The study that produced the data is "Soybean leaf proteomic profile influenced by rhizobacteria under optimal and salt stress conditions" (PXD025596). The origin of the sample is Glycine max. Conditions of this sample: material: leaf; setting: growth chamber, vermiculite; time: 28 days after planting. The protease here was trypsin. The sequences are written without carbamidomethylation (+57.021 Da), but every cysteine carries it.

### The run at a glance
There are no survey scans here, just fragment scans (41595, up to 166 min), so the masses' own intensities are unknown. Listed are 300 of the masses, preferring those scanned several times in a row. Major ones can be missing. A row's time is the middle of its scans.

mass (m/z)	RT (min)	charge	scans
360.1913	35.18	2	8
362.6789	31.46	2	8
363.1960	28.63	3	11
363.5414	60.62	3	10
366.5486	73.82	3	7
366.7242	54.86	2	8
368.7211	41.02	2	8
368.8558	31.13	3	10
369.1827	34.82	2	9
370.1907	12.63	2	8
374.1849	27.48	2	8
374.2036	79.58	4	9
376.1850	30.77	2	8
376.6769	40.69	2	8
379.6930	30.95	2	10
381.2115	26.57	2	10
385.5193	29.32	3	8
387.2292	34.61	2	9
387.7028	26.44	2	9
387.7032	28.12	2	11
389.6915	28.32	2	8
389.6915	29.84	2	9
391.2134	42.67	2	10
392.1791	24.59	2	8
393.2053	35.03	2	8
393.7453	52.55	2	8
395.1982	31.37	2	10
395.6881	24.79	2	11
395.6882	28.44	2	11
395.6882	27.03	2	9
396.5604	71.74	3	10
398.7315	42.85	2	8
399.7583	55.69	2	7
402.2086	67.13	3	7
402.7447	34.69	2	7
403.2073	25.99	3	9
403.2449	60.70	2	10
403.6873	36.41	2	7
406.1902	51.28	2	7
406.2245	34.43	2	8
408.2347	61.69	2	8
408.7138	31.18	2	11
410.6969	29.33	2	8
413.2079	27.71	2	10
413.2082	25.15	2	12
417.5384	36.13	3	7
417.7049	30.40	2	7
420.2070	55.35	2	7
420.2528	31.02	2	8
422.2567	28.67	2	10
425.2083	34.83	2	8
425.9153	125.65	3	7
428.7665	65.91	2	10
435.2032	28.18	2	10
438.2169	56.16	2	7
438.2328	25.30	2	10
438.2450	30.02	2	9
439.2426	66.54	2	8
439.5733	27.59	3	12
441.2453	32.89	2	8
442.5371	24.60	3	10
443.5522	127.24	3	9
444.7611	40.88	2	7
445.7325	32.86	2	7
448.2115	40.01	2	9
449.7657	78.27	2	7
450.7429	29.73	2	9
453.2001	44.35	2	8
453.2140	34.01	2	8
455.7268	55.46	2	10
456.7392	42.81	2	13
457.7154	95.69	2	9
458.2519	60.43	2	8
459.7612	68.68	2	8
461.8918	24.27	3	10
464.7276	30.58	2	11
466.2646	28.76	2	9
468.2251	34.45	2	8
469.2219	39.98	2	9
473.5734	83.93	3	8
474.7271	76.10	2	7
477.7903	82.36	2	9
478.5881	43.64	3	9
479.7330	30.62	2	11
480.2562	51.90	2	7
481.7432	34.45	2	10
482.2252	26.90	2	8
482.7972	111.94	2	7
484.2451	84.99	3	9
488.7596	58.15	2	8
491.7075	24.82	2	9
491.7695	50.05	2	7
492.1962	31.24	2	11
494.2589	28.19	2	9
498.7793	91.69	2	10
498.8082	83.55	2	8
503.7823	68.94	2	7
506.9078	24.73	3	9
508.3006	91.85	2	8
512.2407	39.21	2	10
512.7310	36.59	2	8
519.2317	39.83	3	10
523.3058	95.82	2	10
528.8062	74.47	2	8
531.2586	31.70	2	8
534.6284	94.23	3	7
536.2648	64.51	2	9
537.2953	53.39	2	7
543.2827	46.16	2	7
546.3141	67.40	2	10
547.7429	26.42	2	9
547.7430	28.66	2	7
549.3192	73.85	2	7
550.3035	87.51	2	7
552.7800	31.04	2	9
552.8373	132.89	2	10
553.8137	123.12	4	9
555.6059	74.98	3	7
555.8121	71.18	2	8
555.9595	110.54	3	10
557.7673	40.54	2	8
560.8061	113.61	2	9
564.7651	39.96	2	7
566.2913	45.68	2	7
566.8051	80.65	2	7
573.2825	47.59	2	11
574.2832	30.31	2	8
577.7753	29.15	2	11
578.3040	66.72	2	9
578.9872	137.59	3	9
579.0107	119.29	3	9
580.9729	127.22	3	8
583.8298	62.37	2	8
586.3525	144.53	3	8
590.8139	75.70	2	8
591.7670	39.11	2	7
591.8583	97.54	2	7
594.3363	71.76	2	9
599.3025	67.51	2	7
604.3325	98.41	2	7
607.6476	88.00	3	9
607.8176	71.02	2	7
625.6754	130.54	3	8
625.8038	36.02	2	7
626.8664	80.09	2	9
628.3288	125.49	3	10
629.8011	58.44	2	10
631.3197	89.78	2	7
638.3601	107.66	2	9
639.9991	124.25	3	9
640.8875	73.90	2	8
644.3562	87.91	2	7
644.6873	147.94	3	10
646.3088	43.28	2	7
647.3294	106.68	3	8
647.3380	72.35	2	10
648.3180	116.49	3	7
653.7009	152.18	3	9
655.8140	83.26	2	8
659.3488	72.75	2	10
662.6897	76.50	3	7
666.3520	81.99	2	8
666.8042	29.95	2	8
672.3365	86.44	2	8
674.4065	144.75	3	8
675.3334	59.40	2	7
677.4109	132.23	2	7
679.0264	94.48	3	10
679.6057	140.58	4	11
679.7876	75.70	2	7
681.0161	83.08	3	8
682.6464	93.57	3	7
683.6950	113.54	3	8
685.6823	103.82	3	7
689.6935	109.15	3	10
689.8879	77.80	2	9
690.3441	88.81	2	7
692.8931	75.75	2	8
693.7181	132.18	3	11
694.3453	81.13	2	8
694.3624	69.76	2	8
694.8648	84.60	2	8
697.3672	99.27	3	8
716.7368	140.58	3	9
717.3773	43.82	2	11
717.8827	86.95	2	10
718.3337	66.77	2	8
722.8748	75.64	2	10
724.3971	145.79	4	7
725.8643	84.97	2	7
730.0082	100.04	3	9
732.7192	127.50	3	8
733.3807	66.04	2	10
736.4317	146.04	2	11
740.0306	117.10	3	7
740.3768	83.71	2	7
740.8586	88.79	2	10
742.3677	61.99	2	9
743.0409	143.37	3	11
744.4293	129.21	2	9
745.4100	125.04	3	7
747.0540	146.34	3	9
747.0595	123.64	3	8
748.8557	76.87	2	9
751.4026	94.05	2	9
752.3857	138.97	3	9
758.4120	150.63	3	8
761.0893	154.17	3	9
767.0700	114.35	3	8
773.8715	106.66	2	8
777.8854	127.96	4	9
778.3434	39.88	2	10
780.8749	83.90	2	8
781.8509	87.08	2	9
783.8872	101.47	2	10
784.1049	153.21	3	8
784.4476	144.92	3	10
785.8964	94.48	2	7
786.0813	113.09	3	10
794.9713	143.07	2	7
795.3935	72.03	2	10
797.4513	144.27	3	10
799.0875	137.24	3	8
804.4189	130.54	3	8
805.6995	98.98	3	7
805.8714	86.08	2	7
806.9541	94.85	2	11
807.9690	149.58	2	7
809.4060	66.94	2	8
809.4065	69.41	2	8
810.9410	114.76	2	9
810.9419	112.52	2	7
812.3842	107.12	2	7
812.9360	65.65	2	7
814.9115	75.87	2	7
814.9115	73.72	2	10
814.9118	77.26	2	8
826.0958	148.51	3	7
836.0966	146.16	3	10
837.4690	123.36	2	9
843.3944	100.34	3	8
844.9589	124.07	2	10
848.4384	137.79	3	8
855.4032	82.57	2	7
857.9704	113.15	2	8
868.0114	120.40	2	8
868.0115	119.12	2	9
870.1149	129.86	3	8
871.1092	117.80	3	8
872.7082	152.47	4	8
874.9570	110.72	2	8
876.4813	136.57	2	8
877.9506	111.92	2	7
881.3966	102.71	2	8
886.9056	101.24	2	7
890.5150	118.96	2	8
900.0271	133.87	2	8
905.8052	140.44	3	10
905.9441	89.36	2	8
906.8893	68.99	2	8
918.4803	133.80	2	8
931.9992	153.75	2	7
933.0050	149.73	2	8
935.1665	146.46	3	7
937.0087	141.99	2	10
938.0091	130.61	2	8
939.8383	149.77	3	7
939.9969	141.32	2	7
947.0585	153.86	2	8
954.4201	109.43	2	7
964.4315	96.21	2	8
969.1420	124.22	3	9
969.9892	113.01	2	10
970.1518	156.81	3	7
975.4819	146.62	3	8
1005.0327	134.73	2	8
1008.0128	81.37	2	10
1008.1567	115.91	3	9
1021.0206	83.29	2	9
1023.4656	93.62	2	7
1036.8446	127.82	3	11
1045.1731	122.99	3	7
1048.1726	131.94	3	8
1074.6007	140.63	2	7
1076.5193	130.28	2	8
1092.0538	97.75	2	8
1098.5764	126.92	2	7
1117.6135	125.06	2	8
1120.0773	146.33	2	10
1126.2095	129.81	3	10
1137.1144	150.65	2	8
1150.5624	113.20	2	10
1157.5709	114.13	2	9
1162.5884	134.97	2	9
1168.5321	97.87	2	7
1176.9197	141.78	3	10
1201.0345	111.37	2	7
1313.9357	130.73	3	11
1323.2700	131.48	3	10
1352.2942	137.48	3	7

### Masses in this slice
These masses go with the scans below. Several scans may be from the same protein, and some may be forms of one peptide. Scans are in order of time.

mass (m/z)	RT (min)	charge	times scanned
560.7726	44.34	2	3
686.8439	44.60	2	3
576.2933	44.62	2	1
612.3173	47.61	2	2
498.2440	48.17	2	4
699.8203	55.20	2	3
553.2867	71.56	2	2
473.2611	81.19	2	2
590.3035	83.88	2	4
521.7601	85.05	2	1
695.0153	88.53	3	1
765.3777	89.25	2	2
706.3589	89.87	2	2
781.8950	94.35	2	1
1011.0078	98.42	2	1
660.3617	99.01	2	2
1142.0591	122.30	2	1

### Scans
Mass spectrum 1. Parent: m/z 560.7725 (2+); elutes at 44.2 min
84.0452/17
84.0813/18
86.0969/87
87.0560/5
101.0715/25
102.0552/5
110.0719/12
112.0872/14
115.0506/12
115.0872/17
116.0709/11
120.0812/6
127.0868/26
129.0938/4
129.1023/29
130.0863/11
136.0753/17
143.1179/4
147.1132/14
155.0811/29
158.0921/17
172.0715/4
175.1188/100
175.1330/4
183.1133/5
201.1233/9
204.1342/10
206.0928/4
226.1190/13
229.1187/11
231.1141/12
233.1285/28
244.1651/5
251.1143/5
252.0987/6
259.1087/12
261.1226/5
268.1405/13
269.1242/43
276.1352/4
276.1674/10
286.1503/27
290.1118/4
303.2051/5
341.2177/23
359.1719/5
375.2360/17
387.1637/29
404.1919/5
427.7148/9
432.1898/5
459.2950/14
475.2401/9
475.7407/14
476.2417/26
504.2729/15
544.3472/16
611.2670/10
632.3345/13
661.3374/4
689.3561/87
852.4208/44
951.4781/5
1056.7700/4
Peak identities: 175.1188: y1 +R; 276.1674: y2 +T; 375.2360: y3 +V; 504.2729: y4 +E; 632.3345: y5 +Q; 689.3561: y6 +G; 852.4208: y7 +Y; 475.2401: y8(2+) +P; 115.0506: b2 +GG; 172.0715: b3 +G; 269.1242: b4 +P; 432.1898: b5 +Y; 158.0921: y1-NH3; 251.1143: b4-H2O; 87.0560: a2; 404.1919: a5; 84.0452: E-H2O immonium; 101.0715: Q immonium; 102.0552: E immonium; 112.0872: R-NH3 immonium; 136.0753: Y immonium
What it could be:
1. GGGPYGQEVTR | 99%
Source protein: Thylakoid lumenal 15 kDa protein 1, chloroplastic (LOC100500352, I1LMI2)

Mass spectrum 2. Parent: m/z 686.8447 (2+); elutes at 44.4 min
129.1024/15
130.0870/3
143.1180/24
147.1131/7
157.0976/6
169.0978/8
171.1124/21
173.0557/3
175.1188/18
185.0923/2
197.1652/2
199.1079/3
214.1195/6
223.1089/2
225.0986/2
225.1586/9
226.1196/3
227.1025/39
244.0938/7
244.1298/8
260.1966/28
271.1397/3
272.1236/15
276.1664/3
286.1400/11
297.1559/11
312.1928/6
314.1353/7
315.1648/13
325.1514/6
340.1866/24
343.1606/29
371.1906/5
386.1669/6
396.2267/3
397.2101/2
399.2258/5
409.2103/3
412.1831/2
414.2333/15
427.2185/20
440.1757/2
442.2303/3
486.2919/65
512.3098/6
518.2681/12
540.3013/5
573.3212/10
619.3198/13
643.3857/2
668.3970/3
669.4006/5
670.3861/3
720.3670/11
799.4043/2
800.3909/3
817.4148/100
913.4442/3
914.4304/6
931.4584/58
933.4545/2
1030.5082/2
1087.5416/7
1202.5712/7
Peak identities: 175.1188: y1 +R; 276.1664: y2 +T; 518.2681: y5 +GNA; 619.3198: y6 +T; 720.3670: y7 +T; 817.4148: y8 +P; 409.2103: y8(2+); 931.4584: y9 +N; 1087.5416: y11 +GV; 1202.5712: y12 +D; 171.1124: b2 +VA; 286.1400: b3 +D; 343.1606: b4 +G; 442.2303: b5 +V; 799.4043: y8-H2O; 800.3909: y8-NH3; 913.4442: y9-H2O; 914.4304: y9-NH3; 325.1514: b4-H2O; 143.1180: a2; 315.1648: a4; 414.2333: a5; 129.1024: internal GV-CO; 157.0976: internal GV; 173.0557: internal DG; 199.1079: internal PT; 214.1195: internal VN; 244.0938: internal ADG; 271.1397: internal GVN; 272.1236: internal DGV; 386.1669: internal DGVN
What it could be:
1. VADGVNPTTGNATR | 99%
Source protein: Thylakoid lumenal 15 kDa protein 1, chloroplastic (LOC100500352, I1LMI2)

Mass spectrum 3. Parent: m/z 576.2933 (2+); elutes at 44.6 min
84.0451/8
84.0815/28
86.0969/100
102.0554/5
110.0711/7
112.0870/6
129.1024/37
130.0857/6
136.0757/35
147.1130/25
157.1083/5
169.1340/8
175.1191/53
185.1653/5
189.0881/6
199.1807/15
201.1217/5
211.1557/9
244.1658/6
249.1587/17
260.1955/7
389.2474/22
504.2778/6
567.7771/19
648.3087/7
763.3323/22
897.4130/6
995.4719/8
Peak identities: 175.1191: y1 +R; 389.2474: y3 +TL; 504.2778: y4 +D; 995.4719: y9; 648.3087: b6; 763.3323: b7 +D; 157.1083: y1-H2O; 567.7771: precursor-NH3(2+); 86.0969: L/I immonium; 112.0870: R-NH3 immonium; 136.0757: Y immonium
What it could be:
1. RVYGGDDTLR | 80%
Source protein: Outer envelope pore protein 24, chloroplastic (LOC100802815, I1M8E3), if the peptide is right

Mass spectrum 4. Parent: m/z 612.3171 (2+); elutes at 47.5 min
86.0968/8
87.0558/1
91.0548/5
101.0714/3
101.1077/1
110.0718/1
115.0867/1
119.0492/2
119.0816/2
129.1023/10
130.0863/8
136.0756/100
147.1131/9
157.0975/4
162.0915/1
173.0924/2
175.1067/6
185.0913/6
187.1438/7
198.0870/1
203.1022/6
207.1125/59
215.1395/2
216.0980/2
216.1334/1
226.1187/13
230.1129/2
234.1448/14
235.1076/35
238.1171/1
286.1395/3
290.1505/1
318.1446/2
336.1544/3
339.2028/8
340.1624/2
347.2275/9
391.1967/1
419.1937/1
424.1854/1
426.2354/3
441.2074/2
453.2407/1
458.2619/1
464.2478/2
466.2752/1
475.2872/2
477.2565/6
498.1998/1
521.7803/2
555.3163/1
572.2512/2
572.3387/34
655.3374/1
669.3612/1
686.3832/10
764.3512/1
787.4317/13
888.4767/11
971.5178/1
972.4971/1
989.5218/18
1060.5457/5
Peak identities: 147.1131: y1 +K; 234.1448: y2 +S; 347.2275: y3 +L; 475.2872: y4 +Q; 572.3387: y5 +P; 686.3832: y6 +N; 787.4317: y7 +T; 888.4767: y8 +T; 989.5218: y9 +T; 235.1076: b2 +YA; 336.1544: b3 +T; 129.1023: y1-H2O; 130.0863: y1-NH3; 216.1334: y2-H2O; 458.2619: y4-NH3; 555.3163: y5-NH3; 669.3612: y6-NH3; 971.5178: y9-H2O; 521.7803: y10-H2O(2+); 318.1446: b3-H2O; 419.1937: b4-H2O; 207.1125: a2; 173.0924: internal AT; 175.1067: internal TT-CO; 185.0913: internal TT-H2O; 198.0870: internal TN-H2O; 203.1022: internal TT; 216.0980: internal TN; 226.1187: internal PQ; 339.2028: internal PQL; 340.1624: internal NPQ; 426.2354: internal PQLS; 441.2074: internal TNPQ; 86.0968: L/I immonium; 87.0558: N immonium; 101.0714: Q immonium; 101.1077: K immonium; 136.0756: Y immonium
What it could be:
1. YATTTNPQLSK | 99%
Source protein: Uncharacterized protein (LOC100806389, I1KZI4)

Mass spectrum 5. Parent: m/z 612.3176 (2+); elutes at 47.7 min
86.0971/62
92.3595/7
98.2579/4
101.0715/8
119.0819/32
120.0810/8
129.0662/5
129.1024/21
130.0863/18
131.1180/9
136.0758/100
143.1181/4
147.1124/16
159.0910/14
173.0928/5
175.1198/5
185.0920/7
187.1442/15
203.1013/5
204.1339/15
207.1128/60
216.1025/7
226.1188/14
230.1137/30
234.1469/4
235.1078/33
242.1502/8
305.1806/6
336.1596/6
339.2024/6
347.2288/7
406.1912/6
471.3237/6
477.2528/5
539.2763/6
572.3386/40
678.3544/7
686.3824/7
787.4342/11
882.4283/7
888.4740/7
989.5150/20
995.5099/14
The same precursor as scan 4 and at about the same time. Shared peaks include that scan's y1, y2, y3, y5, y6, y7, y8 and y9.
Peak identities: 147.1124: y1 +K; 234.1469: y2 +S; 347.2288: y3 +L; 572.3386: y5 +PQ; 686.3824: y6 +N; 787.4342: y7 +T; 888.4740: y8 +T; 989.5150: y9 +T; 235.1078: b2 +YA; 336.1596: b3 +T; 129.1024: y1-H2O; 130.0863: y1-NH3; 207.1128: a2; 173.0928: internal AT; 185.0920: internal TT-H2O; 203.1013: internal TT; 226.1188: internal PQ; 242.1502: internal QL; 339.2024: internal PQL; 86.0971: L/I immonium; 101.0715: Q immonium; 136.0758: Y immonium
What it could be:
1. YATTTNPQLSK | 99%
Source protein: Uncharacterized protein (LOC100806389, I1KZI4)

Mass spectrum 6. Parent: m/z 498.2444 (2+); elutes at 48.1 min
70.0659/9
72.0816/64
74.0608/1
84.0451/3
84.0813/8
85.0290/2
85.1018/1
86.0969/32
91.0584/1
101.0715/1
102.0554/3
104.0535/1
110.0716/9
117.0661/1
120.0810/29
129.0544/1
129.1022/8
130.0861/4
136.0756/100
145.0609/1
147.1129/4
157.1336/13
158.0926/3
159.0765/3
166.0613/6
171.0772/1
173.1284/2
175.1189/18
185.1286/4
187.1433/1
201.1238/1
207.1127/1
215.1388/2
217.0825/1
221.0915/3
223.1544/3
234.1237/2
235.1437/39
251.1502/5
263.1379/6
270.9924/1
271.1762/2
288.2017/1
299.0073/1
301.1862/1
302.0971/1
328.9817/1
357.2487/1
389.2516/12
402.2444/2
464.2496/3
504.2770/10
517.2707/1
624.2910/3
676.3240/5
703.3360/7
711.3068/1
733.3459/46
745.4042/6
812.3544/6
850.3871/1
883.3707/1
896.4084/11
Peak identities: 175.1189: y1 +R; 288.2017: y2 +L; 389.2516: y3 +T; 504.2770: y4 +D; 676.3240: y6 +GD; 733.3459: y7 +G; 896.4084: y8 +Y; 263.1379: b2 +VY; 158.0926: y1-NH3; 271.1762: y2-NH3; 235.1437: a2; 187.1433: internal TL-CO; 215.1388: internal TL; 217.0825: internal DT; 221.0915: internal YG; 72.0816: V immonium; 74.0608: T immonium; 86.0969: L/I immonium; 136.0756: Y immonium
What it could be:
1. VYGGDDTLR | 99%
Source protein: Outer envelope pore protein 24, chloroplastic (LOC100802815, I1M8E3)

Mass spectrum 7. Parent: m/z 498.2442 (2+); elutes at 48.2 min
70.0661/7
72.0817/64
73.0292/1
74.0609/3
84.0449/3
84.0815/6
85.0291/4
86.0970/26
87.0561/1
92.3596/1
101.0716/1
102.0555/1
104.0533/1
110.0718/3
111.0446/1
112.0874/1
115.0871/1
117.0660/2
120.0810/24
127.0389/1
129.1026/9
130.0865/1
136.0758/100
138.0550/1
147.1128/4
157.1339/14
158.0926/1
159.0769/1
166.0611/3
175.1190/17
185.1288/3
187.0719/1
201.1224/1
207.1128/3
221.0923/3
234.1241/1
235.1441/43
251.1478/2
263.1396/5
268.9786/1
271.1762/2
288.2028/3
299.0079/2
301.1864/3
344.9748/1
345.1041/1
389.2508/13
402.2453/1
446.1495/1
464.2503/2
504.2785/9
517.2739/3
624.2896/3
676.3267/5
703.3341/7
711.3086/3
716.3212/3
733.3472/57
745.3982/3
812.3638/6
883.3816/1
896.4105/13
Same precursor as scan 6 and at about the same time. The peaks in common include that scan's b2, y1, y2, y3, y4, y6, y7 and y8.
Peak identities: 175.1190: y1 +R; 288.2028: y2 +L; 389.2508: y3 +T; 504.2785: y4 +D; 676.3267: y6 +GD; 733.3472: y7 +G; 896.4105: y8 +Y; 263.1396: b2 +VY; 158.0926: y1-NH3; 271.1762: y2-NH3; 716.3212: y7-NH3; 235.1441: a2; 221.0923: internal YG; 345.1041: internal GGDD; 72.0817: V immonium; 74.0609: T immonium; 86.0970: L/I immonium; 112.0874: R-NH3 immonium; 136.0758: Y immonium
What it could be:
1. VYGGDDTLR | 99%
Source protein: Outer envelope pore protein 24, chloroplastic (LOC100802815, I1M8E3)

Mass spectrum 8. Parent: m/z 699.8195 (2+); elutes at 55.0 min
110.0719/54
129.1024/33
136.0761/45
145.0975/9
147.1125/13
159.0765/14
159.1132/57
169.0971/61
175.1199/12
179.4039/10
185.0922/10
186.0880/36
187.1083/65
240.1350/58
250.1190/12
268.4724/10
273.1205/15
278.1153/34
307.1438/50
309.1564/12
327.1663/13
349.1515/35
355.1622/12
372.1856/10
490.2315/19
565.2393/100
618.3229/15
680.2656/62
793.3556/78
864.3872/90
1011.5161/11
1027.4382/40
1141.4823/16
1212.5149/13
Peak identities: 147.1125: y1 +K; 307.1438: y2 +C; 565.2393: y5 +SGN; 680.2656: y6 +D; 793.3556: y7 +L; 864.3872: y8 +A; 1027.4382: y9 +Y; 1141.4823: y10 +N; 1212.5149: y11 +A; 187.1083: b2 +VS; 372.1856: b4 +AN; 129.1024: y1-H2O; 169.0971: b2-H2O; 240.1350: b3-H2O; 355.1622: b4-NH3; 159.1132: a2; 159.0765: internal SA; 186.0880: internal AN; 250.1190: internal NY-CO; 273.1205: internal SAN; 278.1153: internal NY; 349.1515: internal ANY; 136.0761: Y immonium
What it could be:
1. VSANYALDSGNCK | 99%
Source protein: Outer envelope pore protein 24, chloroplastic (LOC100802815, I1M8E3)

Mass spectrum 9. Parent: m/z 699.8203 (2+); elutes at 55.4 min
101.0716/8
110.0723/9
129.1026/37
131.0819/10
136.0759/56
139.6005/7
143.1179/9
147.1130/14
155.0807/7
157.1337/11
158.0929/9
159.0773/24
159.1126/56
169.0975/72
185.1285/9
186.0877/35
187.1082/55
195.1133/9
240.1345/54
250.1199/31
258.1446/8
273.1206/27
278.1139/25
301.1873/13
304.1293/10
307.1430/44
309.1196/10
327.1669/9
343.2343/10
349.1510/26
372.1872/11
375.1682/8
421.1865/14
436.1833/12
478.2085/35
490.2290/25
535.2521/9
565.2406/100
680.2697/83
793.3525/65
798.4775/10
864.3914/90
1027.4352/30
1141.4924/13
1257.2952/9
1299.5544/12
The same precursor as scan 8 and at about the same time. Recurring here: scan 8's b4, y1, y2, y5, y6, y7, y8 and y10.
Peak identities: 147.1130: y1 +K; 307.1430: y2 +C; 421.1865: y3 +N; 478.2085: y4 +G; 565.2406: y5 +S; 680.2697: y6 +D; 793.3525: y7 +L; 864.3914: y8 +A; 1141.4924: y10 +NY; 1299.5544: y12 +SA; 187.1082: b2 +VS; 258.1446: b3 +A; 372.1872: b4 +N; 535.2521: b5 +Y; 129.1026: y1-H2O; 169.0975: b2-H2O; 240.1345: b3-H2O; 159.1126: a2; 131.0819: internal SA-CO; 157.1337: internal AL-CO; 158.0929: internal AN-CO; 159.0773: internal SA; 185.1285: internal AL; 186.0877: internal AN; 250.1199: internal NY-CO; 273.1206: internal SAN; 278.1139: internal NY; 349.1510: internal ANY; 436.1833: internal SANY; 136.0759: Y immonium
What it could be:
1. VSANYALDSGNCK | 99%
Source protein: Outer envelope pore protein 24, chloroplastic (LOC100802815, I1M8E3)

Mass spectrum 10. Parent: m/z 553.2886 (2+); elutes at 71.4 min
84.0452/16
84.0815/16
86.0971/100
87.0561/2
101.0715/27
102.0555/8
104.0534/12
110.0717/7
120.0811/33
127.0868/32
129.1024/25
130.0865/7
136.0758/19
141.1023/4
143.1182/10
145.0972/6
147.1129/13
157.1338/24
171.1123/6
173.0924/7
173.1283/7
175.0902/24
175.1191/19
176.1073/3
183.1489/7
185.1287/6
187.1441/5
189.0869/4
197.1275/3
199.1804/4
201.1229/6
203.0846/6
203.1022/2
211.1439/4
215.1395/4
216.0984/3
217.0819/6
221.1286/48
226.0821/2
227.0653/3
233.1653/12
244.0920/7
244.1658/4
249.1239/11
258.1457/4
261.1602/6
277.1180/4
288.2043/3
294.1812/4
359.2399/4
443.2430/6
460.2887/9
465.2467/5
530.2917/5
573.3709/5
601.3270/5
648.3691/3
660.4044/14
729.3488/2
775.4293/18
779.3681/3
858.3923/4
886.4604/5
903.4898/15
Peak identities: 175.1191: y1 +R; 288.2043: y2 +I; 359.2399: y3 +A; 460.2887: y4 +T; 573.3709: y5 +L; 660.4044: y6 +S; 775.4293: y7 +D; 903.4898: y8 +Q; 203.0846: b2 +AM; 886.4604: y8-NH3; 443.2430: y8-H2O(2+); 175.0902: a2; 84.0452: Q-NH3 immonium; 86.0971: L/I immonium; 101.0715: Q immonium; 104.0534: M immonium
What it could be:
1. AMQDSLTAIR | 99%
Source protein: Uncharacterized protein (LOC100806389, I1KZI4)

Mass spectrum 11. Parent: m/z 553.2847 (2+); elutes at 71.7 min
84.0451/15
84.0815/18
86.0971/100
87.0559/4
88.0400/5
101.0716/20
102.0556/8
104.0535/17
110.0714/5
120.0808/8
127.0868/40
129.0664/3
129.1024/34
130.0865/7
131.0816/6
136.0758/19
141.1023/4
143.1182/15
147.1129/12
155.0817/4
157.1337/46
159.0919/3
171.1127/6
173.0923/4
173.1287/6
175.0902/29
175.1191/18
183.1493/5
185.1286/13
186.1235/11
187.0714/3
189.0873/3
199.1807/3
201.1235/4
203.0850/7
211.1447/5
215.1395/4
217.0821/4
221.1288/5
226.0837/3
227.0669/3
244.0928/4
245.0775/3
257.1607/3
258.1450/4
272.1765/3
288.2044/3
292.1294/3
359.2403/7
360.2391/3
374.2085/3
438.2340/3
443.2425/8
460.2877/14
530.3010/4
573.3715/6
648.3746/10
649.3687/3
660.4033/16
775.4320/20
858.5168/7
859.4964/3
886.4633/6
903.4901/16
Same precursor as scan 10 and at about the same time. Shared peaks include scan 10's y1, y2, y3, y4, y5, y6, y7 and y8.
Peak identities: 175.1191: y1 +R; 288.2044: y2 +I; 359.2403: y3 +A; 460.2877: y4 +T; 573.3715: y5 +L; 660.4033: y6 +S; 775.4320: y7 +D; 903.4901: y8 +Q; 203.0850: b2 +AM; 886.4633: y8-NH3; 443.2425: y8-H2O(2+); 175.0902: a2; 84.0451: Q-NH3 immonium; 86.0971: L/I immonium; 88.0400: D immonium; 101.0716: Q immonium; 104.0535: M immonium
What it could be:
1. AMQDSLTAIR | 99%
Source protein: Uncharacterized protein (LOC100806389, I1KZI4)

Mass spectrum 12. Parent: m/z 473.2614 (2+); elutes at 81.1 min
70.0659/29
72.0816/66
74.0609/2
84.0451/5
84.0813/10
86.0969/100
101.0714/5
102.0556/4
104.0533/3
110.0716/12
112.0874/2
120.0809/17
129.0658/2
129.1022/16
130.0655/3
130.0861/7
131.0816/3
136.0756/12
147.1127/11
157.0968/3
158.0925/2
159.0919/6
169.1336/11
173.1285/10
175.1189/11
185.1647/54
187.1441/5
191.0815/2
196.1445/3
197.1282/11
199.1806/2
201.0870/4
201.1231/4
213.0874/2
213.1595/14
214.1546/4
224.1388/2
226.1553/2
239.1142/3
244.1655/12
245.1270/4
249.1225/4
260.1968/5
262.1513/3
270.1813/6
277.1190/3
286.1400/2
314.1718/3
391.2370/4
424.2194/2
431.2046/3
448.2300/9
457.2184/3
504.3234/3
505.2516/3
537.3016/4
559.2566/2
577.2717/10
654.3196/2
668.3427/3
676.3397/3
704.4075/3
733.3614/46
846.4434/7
Peak identities: 175.1189: y1 +R; 262.1513: y2 +S; 448.2300: y3 +W; 577.2717: y4 +E; 676.3397: y5 +V; 733.3614: y6 +G; 846.4434: y7 +L; 213.1595: b2 +VL; 270.1813: b3 +G; 158.0925: y1-NH3; 245.1270: y2-NH3; 431.2046: y3-NH3; 559.2566: y4-H2O; 185.1647: a2; 129.1022: internal GV-CO; 157.0968: internal GV; 286.1400: internal GVE; 72.0816: V immonium; 84.0451: E-H2O immonium; 86.0969: L/I immonium; 102.0556: E immonium; 112.0874: R-NH3 immonium; 159.0919: W immonium
What it could be:
1. VLGVEWSR | 99%
Source protein: Outer envelope pore protein 24, chloroplastic (LOC100802815, I1M8E3)

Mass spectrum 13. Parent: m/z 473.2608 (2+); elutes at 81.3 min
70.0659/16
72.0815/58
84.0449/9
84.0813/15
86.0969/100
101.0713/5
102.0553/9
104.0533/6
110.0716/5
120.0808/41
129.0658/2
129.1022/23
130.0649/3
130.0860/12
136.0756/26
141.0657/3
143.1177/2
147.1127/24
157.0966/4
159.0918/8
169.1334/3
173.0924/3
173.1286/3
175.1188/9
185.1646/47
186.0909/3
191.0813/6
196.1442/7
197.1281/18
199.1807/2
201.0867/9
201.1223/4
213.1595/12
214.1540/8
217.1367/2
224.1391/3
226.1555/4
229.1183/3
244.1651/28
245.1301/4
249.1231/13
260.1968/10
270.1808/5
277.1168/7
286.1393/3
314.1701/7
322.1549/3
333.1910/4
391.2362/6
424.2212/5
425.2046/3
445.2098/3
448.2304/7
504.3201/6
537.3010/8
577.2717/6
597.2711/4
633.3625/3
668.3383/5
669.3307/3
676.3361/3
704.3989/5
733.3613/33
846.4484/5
The same precursor as scan 12 and at about the same time. The peaks in common include scan 12's b2, b3, y1, y3, y4, y5, y6 and y7.
Peak identities: 175.1188: y1 +R; 448.2304: y3 +WS; 577.2717: y4 +E; 676.3361: y5 +V; 733.3613: y6 +G; 846.4484: y7 +L; 213.1595: b2 +VL; 270.1808: b3 +G; 185.1646: a2; 129.1022: internal GV-CO; 157.0966: internal GV; 201.1223: internal VE-CO; 229.1183: internal VE; 286.1393: internal GVE; 72.0815: V immonium; 84.0449: E-H2O immonium; 86.0969: L/I immonium; 102.0553: E immonium; 159.0918: W immonium
What it could be:
1. VLGVEWSR | 99%
Source protein: Outer envelope pore protein 24, chloroplastic (LOC100802815, I1M8E3)

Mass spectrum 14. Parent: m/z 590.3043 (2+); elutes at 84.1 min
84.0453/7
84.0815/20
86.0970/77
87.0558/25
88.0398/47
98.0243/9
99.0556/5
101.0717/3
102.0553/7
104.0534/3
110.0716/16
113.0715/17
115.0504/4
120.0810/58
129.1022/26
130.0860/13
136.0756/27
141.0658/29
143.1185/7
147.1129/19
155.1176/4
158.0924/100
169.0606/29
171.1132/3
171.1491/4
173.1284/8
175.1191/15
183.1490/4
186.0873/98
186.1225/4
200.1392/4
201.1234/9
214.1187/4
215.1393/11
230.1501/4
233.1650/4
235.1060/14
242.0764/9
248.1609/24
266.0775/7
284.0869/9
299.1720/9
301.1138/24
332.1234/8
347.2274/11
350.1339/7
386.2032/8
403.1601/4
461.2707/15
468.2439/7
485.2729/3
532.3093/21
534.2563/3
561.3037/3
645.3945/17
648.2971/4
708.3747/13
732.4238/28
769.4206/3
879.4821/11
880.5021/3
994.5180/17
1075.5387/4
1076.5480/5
Peak identities: 147.1129: y1 +K; 248.1609: y2 +T; 347.2274: y3 +V; 461.2707: y4 +N; 532.3093: y5 +A; 645.3945: y6 +L; 732.4238: y7 +S; 879.4821: y8 +F; 994.5180: y9 +D; 186.0873: b2 +NA; 301.1138: b3 +D; 648.2971: b6 +FSL; 129.1022: y1-H2O; 130.0860: y1-NH3; 230.1501: y2-H2O; 169.0606: b2-NH3; 284.0869: b3-NH3; 87.0558: a1; 158.0924: a2; 173.1284: internal SL-CO; 186.1225: internal NV-CO; 201.1234: internal SL; 214.1187: internal NV; 235.1060: internal FS; 299.1720: internal LAN; 332.1234: internal DFS-H2O; 350.1339: internal DFS; 386.2032: internal SLAN; 84.0815: K-NH3 immonium; 86.0970: L/I immonium; 88.0398: D immonium; 120.0810: F immonium
What it could be:
1. NADFSLANVTK | 99%
Source protein: Thylakoid lumenal 15 kDa protein 1, chloroplastic (LOC100500352, I1LMI2)

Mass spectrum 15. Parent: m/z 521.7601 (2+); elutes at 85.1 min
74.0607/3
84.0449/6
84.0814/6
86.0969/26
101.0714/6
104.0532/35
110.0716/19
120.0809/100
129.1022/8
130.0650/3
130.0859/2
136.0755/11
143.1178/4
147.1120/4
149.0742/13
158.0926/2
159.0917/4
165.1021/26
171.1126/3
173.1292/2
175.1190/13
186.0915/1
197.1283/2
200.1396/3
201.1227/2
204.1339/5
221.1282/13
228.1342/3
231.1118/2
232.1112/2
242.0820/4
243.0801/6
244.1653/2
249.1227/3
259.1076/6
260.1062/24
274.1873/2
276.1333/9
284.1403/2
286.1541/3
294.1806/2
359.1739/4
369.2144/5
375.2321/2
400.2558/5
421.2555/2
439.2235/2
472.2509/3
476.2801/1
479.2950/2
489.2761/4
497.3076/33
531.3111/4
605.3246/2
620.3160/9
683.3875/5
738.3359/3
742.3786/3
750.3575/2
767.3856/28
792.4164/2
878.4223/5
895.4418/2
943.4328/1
Peak identities: 175.1190: y1 +R; 274.1873: y2 +V; 375.2321: y3 +T; 489.2761: y4 +N; 620.3160: y5 +M; 767.3856: y6 +F; 895.4418: y7 +Q; 276.1333: b2 +FQ; 158.0926: y1-NH3; 472.2509: y4-NH3; 750.3575: y6-NH3; 878.4223: y7-NH3; 439.2235: y7-H2O(2+); 259.1076: b2-NH3; 173.1292: internal TV-CO; 201.1227: internal TV; 74.0607: T immonium; 84.0449: Q-NH3 immonium; 101.0714: Q immonium; 104.0532: M immonium; 120.0809: F immonium
What it could be:
1. FQFMNTVR | 99%
Source protein: Outer envelope pore protein 24, chloroplastic (LOC100802815, I1M8E3)

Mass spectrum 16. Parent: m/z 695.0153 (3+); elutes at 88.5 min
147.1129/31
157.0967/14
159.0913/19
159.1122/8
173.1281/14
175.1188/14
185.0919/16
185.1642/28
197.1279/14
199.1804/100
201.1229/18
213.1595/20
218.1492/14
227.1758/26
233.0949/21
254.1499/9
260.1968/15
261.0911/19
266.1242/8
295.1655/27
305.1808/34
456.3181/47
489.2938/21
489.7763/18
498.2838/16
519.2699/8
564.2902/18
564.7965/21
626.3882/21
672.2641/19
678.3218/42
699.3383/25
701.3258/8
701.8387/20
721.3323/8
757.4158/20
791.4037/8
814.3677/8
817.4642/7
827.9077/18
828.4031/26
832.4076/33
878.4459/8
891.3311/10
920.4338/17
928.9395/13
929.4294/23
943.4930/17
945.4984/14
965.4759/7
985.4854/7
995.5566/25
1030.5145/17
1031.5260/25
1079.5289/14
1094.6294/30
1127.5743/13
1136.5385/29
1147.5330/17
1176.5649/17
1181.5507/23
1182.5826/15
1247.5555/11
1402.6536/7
Peak identities: 147.1129: y1 +K; 218.1492: y2 +A; 305.1808: y3 +S; 489.2938: y5 +AL; 1079.5289: y10; 1136.5385: y11 +G; 701.3258: y13(2+) +HQ; 827.9077: y16(2+) +PGV; 928.9395: y18(2+) +DS; 985.4854: y19(2+) +L; 227.1758: b2 +IL; 201.1229: y2-NH3; 1247.5555: y12-NH3; 920.4338: y18-NH3(2+); 199.1804: a2; 254.1499: internal PGV; 519.2699: internal PGVHQ; 828.4031: y16(2+) M+1
What it could be:
1. ILDSPGVHQGPACFDALSAK | 99%
Source protein: Uncharacterized protein (LOC100806389, I1KZI4)

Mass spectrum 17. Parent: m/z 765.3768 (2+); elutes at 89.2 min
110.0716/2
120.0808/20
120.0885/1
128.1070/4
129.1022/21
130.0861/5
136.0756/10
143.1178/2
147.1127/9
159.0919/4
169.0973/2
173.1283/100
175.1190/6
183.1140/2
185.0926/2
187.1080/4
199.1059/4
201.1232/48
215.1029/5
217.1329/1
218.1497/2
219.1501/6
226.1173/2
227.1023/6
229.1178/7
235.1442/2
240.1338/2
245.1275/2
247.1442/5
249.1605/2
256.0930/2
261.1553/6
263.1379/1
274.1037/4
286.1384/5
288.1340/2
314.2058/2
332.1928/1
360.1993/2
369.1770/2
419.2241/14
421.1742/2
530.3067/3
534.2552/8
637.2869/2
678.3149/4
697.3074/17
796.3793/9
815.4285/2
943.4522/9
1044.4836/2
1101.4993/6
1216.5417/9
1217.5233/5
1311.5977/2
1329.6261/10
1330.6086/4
Peak identities: 147.1127: y1 +K; 261.1553: y2 +N; 332.1928: y3 +A; 419.2241: y4 +S; 534.2552: y5 +D; 697.3074: y6 +Y; 796.3793: y7 +V; 943.4522: y8 +F; 1044.4836: y9 +T; 1216.5417: y11 +DG; 1329.6261: y12 +L; 201.1232: b2 +TV; 314.2058: b3 +L; 129.1022: y1-H2O; 130.0861: y1-NH3; 183.1140: b2-H2O; 815.4285: b8-H2O; 173.1283: a2; 219.1501: internal FV-CO; 229.1178: internal LD; 235.1442: internal VY-CO; 247.1442: internal FV; 256.0930: internal DGT-H2O; 263.1379: internal VY; 274.1037: internal DGT; 286.1384: internal LDG; 120.0808: F immonium; 136.0756: Y immonium
What it could be:
1. TVLDGTFVYDSANK | 99%
Source protein: Outer envelope pore protein 24, chloroplastic (LOC100802815, I1M8E3)

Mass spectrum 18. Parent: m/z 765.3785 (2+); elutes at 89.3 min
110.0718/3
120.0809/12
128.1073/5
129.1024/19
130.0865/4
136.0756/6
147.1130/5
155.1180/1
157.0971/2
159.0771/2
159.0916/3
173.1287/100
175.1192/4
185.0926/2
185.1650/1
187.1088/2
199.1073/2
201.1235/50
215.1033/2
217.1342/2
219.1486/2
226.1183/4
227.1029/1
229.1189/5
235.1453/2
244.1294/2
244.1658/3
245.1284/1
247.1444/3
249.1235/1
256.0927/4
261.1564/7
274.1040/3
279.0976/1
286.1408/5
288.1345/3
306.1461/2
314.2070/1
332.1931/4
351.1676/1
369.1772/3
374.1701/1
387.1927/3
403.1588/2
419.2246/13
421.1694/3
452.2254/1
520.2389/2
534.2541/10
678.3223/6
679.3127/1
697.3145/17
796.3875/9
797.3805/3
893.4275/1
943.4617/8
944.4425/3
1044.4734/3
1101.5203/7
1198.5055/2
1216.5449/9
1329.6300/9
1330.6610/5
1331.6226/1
Same precursor as scan 17 and at about the same time. Shared peaks include scan 17's y3, y4, y5, y6, y7, y8, y11 and y12.
Peak identities: 147.1130: y1 +K; 261.1564: y2 +N; 332.1931: y3 +A; 419.2246: y4 +S; 534.2541: y5 +D; 697.3145: y6 +Y; 796.3875: y7 +V; 943.4617: y8 +F; 1101.5203: y10 +GT; 1216.5449: y11 +D; 1329.6300: y12 +L; 201.1235: b2 +TV; 314.2070: b3 +L; 129.1024: y1-H2O; 130.0865: y1-NH3; 244.1294: y2-NH3; 679.3127: y6-H2O; 173.1287: a2; 159.0771: internal GT; 219.1486: internal FV-CO; 229.1189: internal LD; 247.1444: internal FV; 249.1235: internal TF; 256.0927: internal DGT-H2O; 274.1040: internal DGT; 279.0976: internal YD; 286.1408: internal LDG; 288.1345: internal GTF-H2O; 306.1461: internal GTF; 421.1694: internal DGTF; 120.0809: F immonium; 136.0756: Y immonium
What it could be:
1. TVLDGTFVYDSANK | 99%
Source protein: Outer envelope pore protein 24, chloroplastic (LOC100802815, I1M8E3)

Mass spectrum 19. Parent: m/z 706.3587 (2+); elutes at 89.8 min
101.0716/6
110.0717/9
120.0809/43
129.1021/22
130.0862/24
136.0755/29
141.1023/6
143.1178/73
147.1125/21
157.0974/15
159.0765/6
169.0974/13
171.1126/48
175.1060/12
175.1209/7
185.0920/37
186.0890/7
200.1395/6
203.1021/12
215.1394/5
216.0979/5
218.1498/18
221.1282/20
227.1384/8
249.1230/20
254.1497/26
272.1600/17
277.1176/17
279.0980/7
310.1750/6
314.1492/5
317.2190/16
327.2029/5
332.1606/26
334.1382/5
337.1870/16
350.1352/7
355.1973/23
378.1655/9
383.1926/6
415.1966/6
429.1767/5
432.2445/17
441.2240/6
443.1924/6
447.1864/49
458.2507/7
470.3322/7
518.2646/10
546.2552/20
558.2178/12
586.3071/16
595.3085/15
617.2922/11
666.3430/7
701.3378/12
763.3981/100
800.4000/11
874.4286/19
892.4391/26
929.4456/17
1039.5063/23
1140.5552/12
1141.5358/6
Peak identities: 147.1125: y1 +K; 218.1498: y2 +A; 317.2190: y3 +V; 432.2445: y4 +D; 595.3085: y5 +Y; 666.3430: y6 +A; 763.3981: y7 +P; 892.4391: y8 +E; 1039.5063: y9 +F; 1140.5552: y10 +T; 171.1126: b2 +GL; 272.1600: b3 +T; 129.1021: y1-H2O; 130.0862: y1-NH3; 200.1395: y2-H2O; 874.4286: y8-H2O; 254.1497: b3-H2O; 355.1973: b4-H2O; 143.1178: a2; 141.1023: internal PA-CO; 169.0974: internal PA; 175.1060: internal TT-CO; 185.0920: internal TT-H2O; 203.1021: internal TT; 215.1394: internal LT; 221.1282: internal TF-CO; 249.1230: internal TF; 277.1176: internal FE; 279.0980: internal YD; 332.1606: internal PAY; 350.1352: internal AYD; 378.1655: internal TFE; 447.1864: internal PAYD; 546.2552: internal PAYDV; 617.2922: internal PAYDVA; 120.0809: F immonium; 136.0755: Y immonium
What it could be:
1. GLTTFEPAYDVAK | 99%
Source protein: Outer envelope pore protein 24, chloroplastic (LOC100802815, I1M8E3)

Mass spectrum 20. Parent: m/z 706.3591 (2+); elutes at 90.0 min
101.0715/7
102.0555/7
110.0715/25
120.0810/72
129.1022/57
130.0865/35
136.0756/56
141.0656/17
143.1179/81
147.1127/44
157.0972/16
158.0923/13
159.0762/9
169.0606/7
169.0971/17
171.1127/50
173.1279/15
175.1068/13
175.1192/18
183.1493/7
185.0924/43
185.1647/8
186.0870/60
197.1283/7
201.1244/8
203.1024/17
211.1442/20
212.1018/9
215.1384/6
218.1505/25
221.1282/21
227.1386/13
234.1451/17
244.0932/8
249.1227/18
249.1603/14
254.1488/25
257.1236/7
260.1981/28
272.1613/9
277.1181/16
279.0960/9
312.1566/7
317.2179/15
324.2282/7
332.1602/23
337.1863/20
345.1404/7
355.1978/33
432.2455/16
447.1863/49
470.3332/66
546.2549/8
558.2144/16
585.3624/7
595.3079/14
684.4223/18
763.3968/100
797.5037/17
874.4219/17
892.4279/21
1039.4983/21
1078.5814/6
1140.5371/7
The same precursor as scan 19 and at about the same time. The peaks in common include that scan's b3, y1, y2, y3, y4, y5, y7 and y9.
Peak identities: 147.1127: y1 +K; 218.1505: y2 +A; 317.2179: y3 +V; 432.2455: y4 +D; 595.3079: y5 +Y; 763.3968: y7 +PA; 1039.4983: y9 +FE; 171.1127: b2 +GL; 272.1613: b3 +T; 129.1022: y1-H2O; 130.0865: y1-NH3; 201.1244: y2-NH3; 874.4219: y8-H2O; 254.1488: b3-H2O; 355.1978: b4-H2O; 143.1179: a2; 169.0971: internal PA; 175.1068: internal TT-CO; 185.0924: internal TT-H2O; 197.1283: internal LT-H2O; 203.1024: internal TT; 215.1384: internal LT; 221.1282: internal TF-CO; 249.1227: internal TF; 277.1181: internal FE; 279.0960: internal YD; 332.1602: internal PAY; 447.1863: internal PAYD; 546.2549: internal PAYDV; 102.0555: E immonium; 120.0810: F immonium; 136.0756: Y immonium
What it could be:
1. GLTTFEPAYDVAK | 99%
Source protein: Outer envelope pore protein 24, chloroplastic (LOC100802815, I1M8E3)

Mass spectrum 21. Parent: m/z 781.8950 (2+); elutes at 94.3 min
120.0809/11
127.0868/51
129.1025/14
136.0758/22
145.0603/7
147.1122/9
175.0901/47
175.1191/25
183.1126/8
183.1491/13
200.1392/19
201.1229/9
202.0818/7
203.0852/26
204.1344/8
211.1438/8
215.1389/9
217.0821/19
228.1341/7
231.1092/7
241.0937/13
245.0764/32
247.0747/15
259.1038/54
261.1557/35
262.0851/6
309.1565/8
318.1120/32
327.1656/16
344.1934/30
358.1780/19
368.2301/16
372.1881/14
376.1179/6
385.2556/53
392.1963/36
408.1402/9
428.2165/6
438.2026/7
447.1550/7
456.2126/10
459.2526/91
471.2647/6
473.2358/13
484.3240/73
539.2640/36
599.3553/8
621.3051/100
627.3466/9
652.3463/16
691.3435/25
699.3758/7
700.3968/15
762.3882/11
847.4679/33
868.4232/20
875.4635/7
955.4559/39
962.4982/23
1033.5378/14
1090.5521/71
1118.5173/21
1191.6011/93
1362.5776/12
Peak identities: 175.1191: y1 +R; 385.2556: y3 +PL; 484.3240: y4 +V; 599.3553: y5 +D; 700.3968: y6 +T; 847.4679: y7 +F; 962.4982: y8 +D; 1033.5378: y9 +A; 1090.5521: y10 +G; 1191.6011: y11 +T; 145.0603: b2 +GS; 259.1038: b3 +N; 372.1881: b4 +I; 473.2358: b5 +T; 368.2301: y3-NH3; 241.0937: b3-H2O; 456.2126: b5-NH3; 231.1092: a3; 344.1934: a4; 120.0809: F immonium
What it could be:
1. GSNITGADFTDVPLR | 99%
Source protein: Thylakoid lumenal 15 kDa protein 1, chloroplastic (LOC100500352, I1LMI2)
Likely interfering peptide: AMDEYSSEIFMGGK/2 at m/z 782.84, with 147.1122: y1; 203.0852: b2; 204.1344: y2; 261.1557: y3; 318.1120: b3; 392.1963: y4; 447.1550: b4; 539.2640: y5; 652.3463: y6; 868.4232: y8; 955.4559: y9; 1118.5173: y10

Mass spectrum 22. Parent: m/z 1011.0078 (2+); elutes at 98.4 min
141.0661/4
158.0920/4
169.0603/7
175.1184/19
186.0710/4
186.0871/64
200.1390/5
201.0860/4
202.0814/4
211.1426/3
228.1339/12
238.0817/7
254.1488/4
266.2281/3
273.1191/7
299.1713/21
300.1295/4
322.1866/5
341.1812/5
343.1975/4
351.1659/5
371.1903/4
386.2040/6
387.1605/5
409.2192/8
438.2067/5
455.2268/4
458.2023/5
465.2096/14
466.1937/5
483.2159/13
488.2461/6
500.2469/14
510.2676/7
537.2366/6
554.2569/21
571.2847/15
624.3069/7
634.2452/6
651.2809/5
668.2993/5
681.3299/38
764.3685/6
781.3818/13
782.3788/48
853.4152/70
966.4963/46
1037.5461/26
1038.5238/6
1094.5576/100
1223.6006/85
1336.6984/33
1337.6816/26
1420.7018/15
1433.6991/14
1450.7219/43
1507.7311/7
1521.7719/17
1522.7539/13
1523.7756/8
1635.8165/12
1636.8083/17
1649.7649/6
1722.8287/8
Peak identities: 175.1184: y1 +R; 322.1866: y2 +F; 409.2192: y3 +S; 510.2676: y4 +T; 624.3069: y5 +N; 681.3299: y6 +G; 782.3788: y7 +T; 853.4152: y8 +A; 966.4963: y9 +L; 1037.5461: y10 +A; 1094.5576: y11 +G; 1223.6006: y12 +E; 1336.6984: y13 +L; 1450.7219: y14 +N; 1521.7719: y15 +A; 1635.8165: y16 +N; 1722.8287: y17 +S; 186.0871: b2 +AN; 299.1713: b3 +L; 386.2040: b4 +S; 500.2469: b5 +N; 571.2847: b6 +A; 764.3685: y7-H2O; 1433.6991: y14-NH3; 169.0603: b2-NH3; 483.2159: b5-NH3; 554.2569: b6-NH3; 668.2993: b7-NH3; 781.3818: b8-NH3; 158.0920: a2; 200.1390: internal NL-CO; 202.0814: internal SN; 228.1339: internal NL; 273.1191: internal SNA; 300.1295: internal NAN; 343.1975: internal LATG; 371.1903: internal LEGA; 387.1605: internal SNAN; 1636.8083: y16 M+1
What it could be:
1. ANLSNANLEGALATGNTSFR | 99%
Source protein: a variant or close relative of Thylakoid lumenal 15 kDa protein 1, chloroplastic (LOC100500352, I1LMI2)

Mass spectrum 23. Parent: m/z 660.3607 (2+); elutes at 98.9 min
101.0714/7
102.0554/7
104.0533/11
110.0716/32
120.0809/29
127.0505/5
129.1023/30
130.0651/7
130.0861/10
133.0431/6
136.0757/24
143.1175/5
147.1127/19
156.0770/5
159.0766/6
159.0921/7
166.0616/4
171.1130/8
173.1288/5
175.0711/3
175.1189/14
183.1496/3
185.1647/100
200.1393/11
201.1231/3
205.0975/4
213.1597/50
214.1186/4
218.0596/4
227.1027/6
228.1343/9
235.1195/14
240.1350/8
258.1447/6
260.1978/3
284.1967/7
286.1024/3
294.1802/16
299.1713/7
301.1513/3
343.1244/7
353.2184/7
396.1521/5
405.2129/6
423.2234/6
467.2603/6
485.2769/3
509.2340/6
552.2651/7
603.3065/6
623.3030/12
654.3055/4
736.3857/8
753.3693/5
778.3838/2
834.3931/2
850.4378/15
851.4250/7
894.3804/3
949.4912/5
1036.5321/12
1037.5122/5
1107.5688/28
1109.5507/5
Peak identities: 147.1127: y1 +K; 294.1802: y2 +F; 423.2234: y3 +E; 552.2651: y4 +E; 623.3030: y5 +A; 736.3857: y6 +L; 850.4378: y7 +N; 949.4912: y8 +V; 1036.5321: y9 +S; 1107.5688: y10 +A; 213.1597: b2 +IV; 284.1967: b3 +A; 129.1023: y1-H2O; 130.0861: y1-NH3; 405.2129: y3-H2O; 353.2184: b4-H2O; 185.1647: a2; 143.1175: internal VA-CO; 159.0766: internal AS; 171.1130: internal VA; 200.1393: internal NL-CO; 214.1186: internal VN; 228.1343: internal NL; 240.1350: internal VAS-H2O; 258.1447: internal VAS; 299.1713: internal NLA; 301.1513: internal SVN; 102.0554: E immonium; 120.0809: F immonium
What it could be:
1. IVASVNLAEEFK | 99%
Source protein: Outer envelope pore protein 24, chloroplastic (LOC100802815, I1M8E3)

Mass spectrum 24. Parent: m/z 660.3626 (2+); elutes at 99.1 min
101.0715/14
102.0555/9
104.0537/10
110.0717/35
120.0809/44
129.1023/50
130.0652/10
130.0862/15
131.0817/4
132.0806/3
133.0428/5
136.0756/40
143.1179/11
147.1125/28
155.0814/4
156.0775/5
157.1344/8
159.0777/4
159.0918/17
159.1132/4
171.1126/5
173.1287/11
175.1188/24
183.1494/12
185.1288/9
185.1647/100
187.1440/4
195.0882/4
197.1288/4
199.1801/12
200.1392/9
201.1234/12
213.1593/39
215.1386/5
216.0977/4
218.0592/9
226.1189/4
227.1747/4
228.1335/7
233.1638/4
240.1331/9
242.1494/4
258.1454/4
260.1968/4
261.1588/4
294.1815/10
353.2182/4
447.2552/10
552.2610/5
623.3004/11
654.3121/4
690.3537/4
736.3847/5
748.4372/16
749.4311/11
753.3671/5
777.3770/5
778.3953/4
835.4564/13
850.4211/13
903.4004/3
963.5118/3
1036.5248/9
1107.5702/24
The same precursor as scan 23 and at about the same time. Recurring here: that scan's y1, y2, y4, y5, y6, y7, y9 and y10.
Peak identities: 147.1125: y1 +K; 294.1815: y2 +F; 552.2610: y4 +EE; 623.3004: y5 +A; 736.3847: y6 +L; 850.4211: y7 +N; 1036.5248: y9 +SV; 1107.5702: y10 +A; 213.1593: b2 +IV; 129.1023: y1-H2O; 130.0862: y1-NH3; 353.2182: b4-H2O; 185.1647: a2; 240.1331: internal VAS-H2O; 258.1454: internal VAS; 102.0555: E immonium; 120.0809: F immonium
What it could be:
1. IVASVNLAEEFK | 99%
Source protein: Outer envelope pore protein 24, chloroplastic (LOC100802815, I1M8E3)

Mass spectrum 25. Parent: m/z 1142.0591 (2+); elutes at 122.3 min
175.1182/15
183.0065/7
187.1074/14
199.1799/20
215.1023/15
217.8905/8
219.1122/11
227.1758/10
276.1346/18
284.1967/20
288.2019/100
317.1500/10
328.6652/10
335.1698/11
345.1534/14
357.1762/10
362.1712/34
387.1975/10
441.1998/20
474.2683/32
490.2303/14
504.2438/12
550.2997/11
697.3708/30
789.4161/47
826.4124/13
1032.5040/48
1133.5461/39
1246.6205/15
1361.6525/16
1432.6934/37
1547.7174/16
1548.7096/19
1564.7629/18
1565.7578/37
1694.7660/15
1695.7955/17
Peak identities: 175.1182: y1 +R; 288.2019: y2 +L; 474.2683: y4 +AD; 789.4161: y7 +LSD; 1032.5040: y10 +GAD; 1133.5461: y11 +T; 1246.6205: y12 +L; 1361.6525: y13 +D; 1432.6934: y14 +A; 1547.7174: y15 +D; 1694.7660: y16 +F; 227.1758: b2 +LI; 284.1967: b3 +G; 199.1799: a2; 357.1762: internal GADL; 1548.7096: y15 M+1
What it could be:
1. LIGASFFDADLTGADLSDADLR | 99%
Source protein: Thylakoid lumenal 15 kDa protein 1, chloroplastic (LOC100500352, I1LMI2)
Likely interfering peptide: DVFAGIDPDLDAQVEFGAFQK/2 at m/z 1141.55, with 215.1023: b2; 362.1712: b3; 490.2303: b5; 550.2997: y5; 697.3708: y6; 826.4124: y7; 1564.7629: y14

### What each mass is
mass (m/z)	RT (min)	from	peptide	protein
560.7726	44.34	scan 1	GGGPYGQEVTR	Thylakoid lumenal 15 kDa protein 1, chloroplastic (I1LMI2)
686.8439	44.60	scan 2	VADGVNPTTGNATR	Thylakoid lumenal 15 kDa protein 1, chloroplastic (I1LMI2)
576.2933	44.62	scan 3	RVYGGDDTLR (uncertain)	Outer envelope pore protein 24, chloroplastic (I1M8E3), if the peptide is right
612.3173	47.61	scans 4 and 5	YATTTNPQLSK	Uncharacterized protein (I1KZI4)
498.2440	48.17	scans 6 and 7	VYGGDDTLR	Outer envelope pore protein 24, chloroplastic (I1M8E3)
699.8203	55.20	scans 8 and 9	VSANYALDSGNCK	Outer envelope pore protein 24, chloroplastic (I1M8E3)
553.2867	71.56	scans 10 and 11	AMQDSLTAIR	Uncharacterized protein (I1KZI4)
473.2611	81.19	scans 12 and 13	VLGVEWSR	Outer envelope pore protein 24, chloroplastic (I1M8E3)
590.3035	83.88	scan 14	NADFSLANVTK	Thylakoid lumenal 15 kDa protein 1, chloroplastic (I1LMI2)
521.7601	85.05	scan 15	FQFMNTVR	Outer envelope pore protein 24, chloroplastic (I1M8E3)
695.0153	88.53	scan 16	ILDSPGVHQGPACFDALSAK	Uncharacterized protein (I1KZI4)
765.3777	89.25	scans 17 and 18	TVLDGTFVYDSANK	Outer envelope pore protein 24, chloroplastic (I1M8E3)
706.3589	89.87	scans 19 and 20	GLTTFEPAYDVAK	Outer envelope pore protein 24, chloroplastic (I1M8E3)
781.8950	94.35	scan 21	GSNITGADFTDVPLR	Thylakoid lumenal 15 kDa protein 1, chloroplastic (I1LMI2)
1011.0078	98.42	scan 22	ANLSNANLEGALATGNTSFR	a variant or close relative of Thylakoid lumenal 15 kDa protein 1, chloroplastic (I1LMI2)
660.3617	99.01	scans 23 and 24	IVASVNLAEEFK	Outer envelope pore protein 24, chloroplastic (I1M8E3)
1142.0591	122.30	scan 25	LIGASFFDADLTGADLSDADLR	Thylakoid lumenal 15 kDa protein 1, chloroplastic (I1LMI2)

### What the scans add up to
- Scans 1, 2, 14, 21, 22 and 25: 6 peptides of Thylakoid lumenal 15 kDa protein 1, chloroplastic (LOC100500352, I1LMI2) or of its close relatives.
- Scans 4, 5, 10, 11 and 16: 3 peptides of Uncharacterized protein (LOC100806389, I1KZI4). These scans cover residues 52-71, 288-297 and 329-339 of its 466 residues.
- Scans 6, 7, 8, 9, 12, 13, 15, 17, 18, 19, 20, 23 and 24: 7 peptides of Outer envelope pore protein 24, chloroplastic (LOC100802815, I1M8E3). These scans cover residues 71-78, 97-123, 132-144, 155-163, 172-179 and 189-200 of its 214 residues. Scan 3 may belong here too.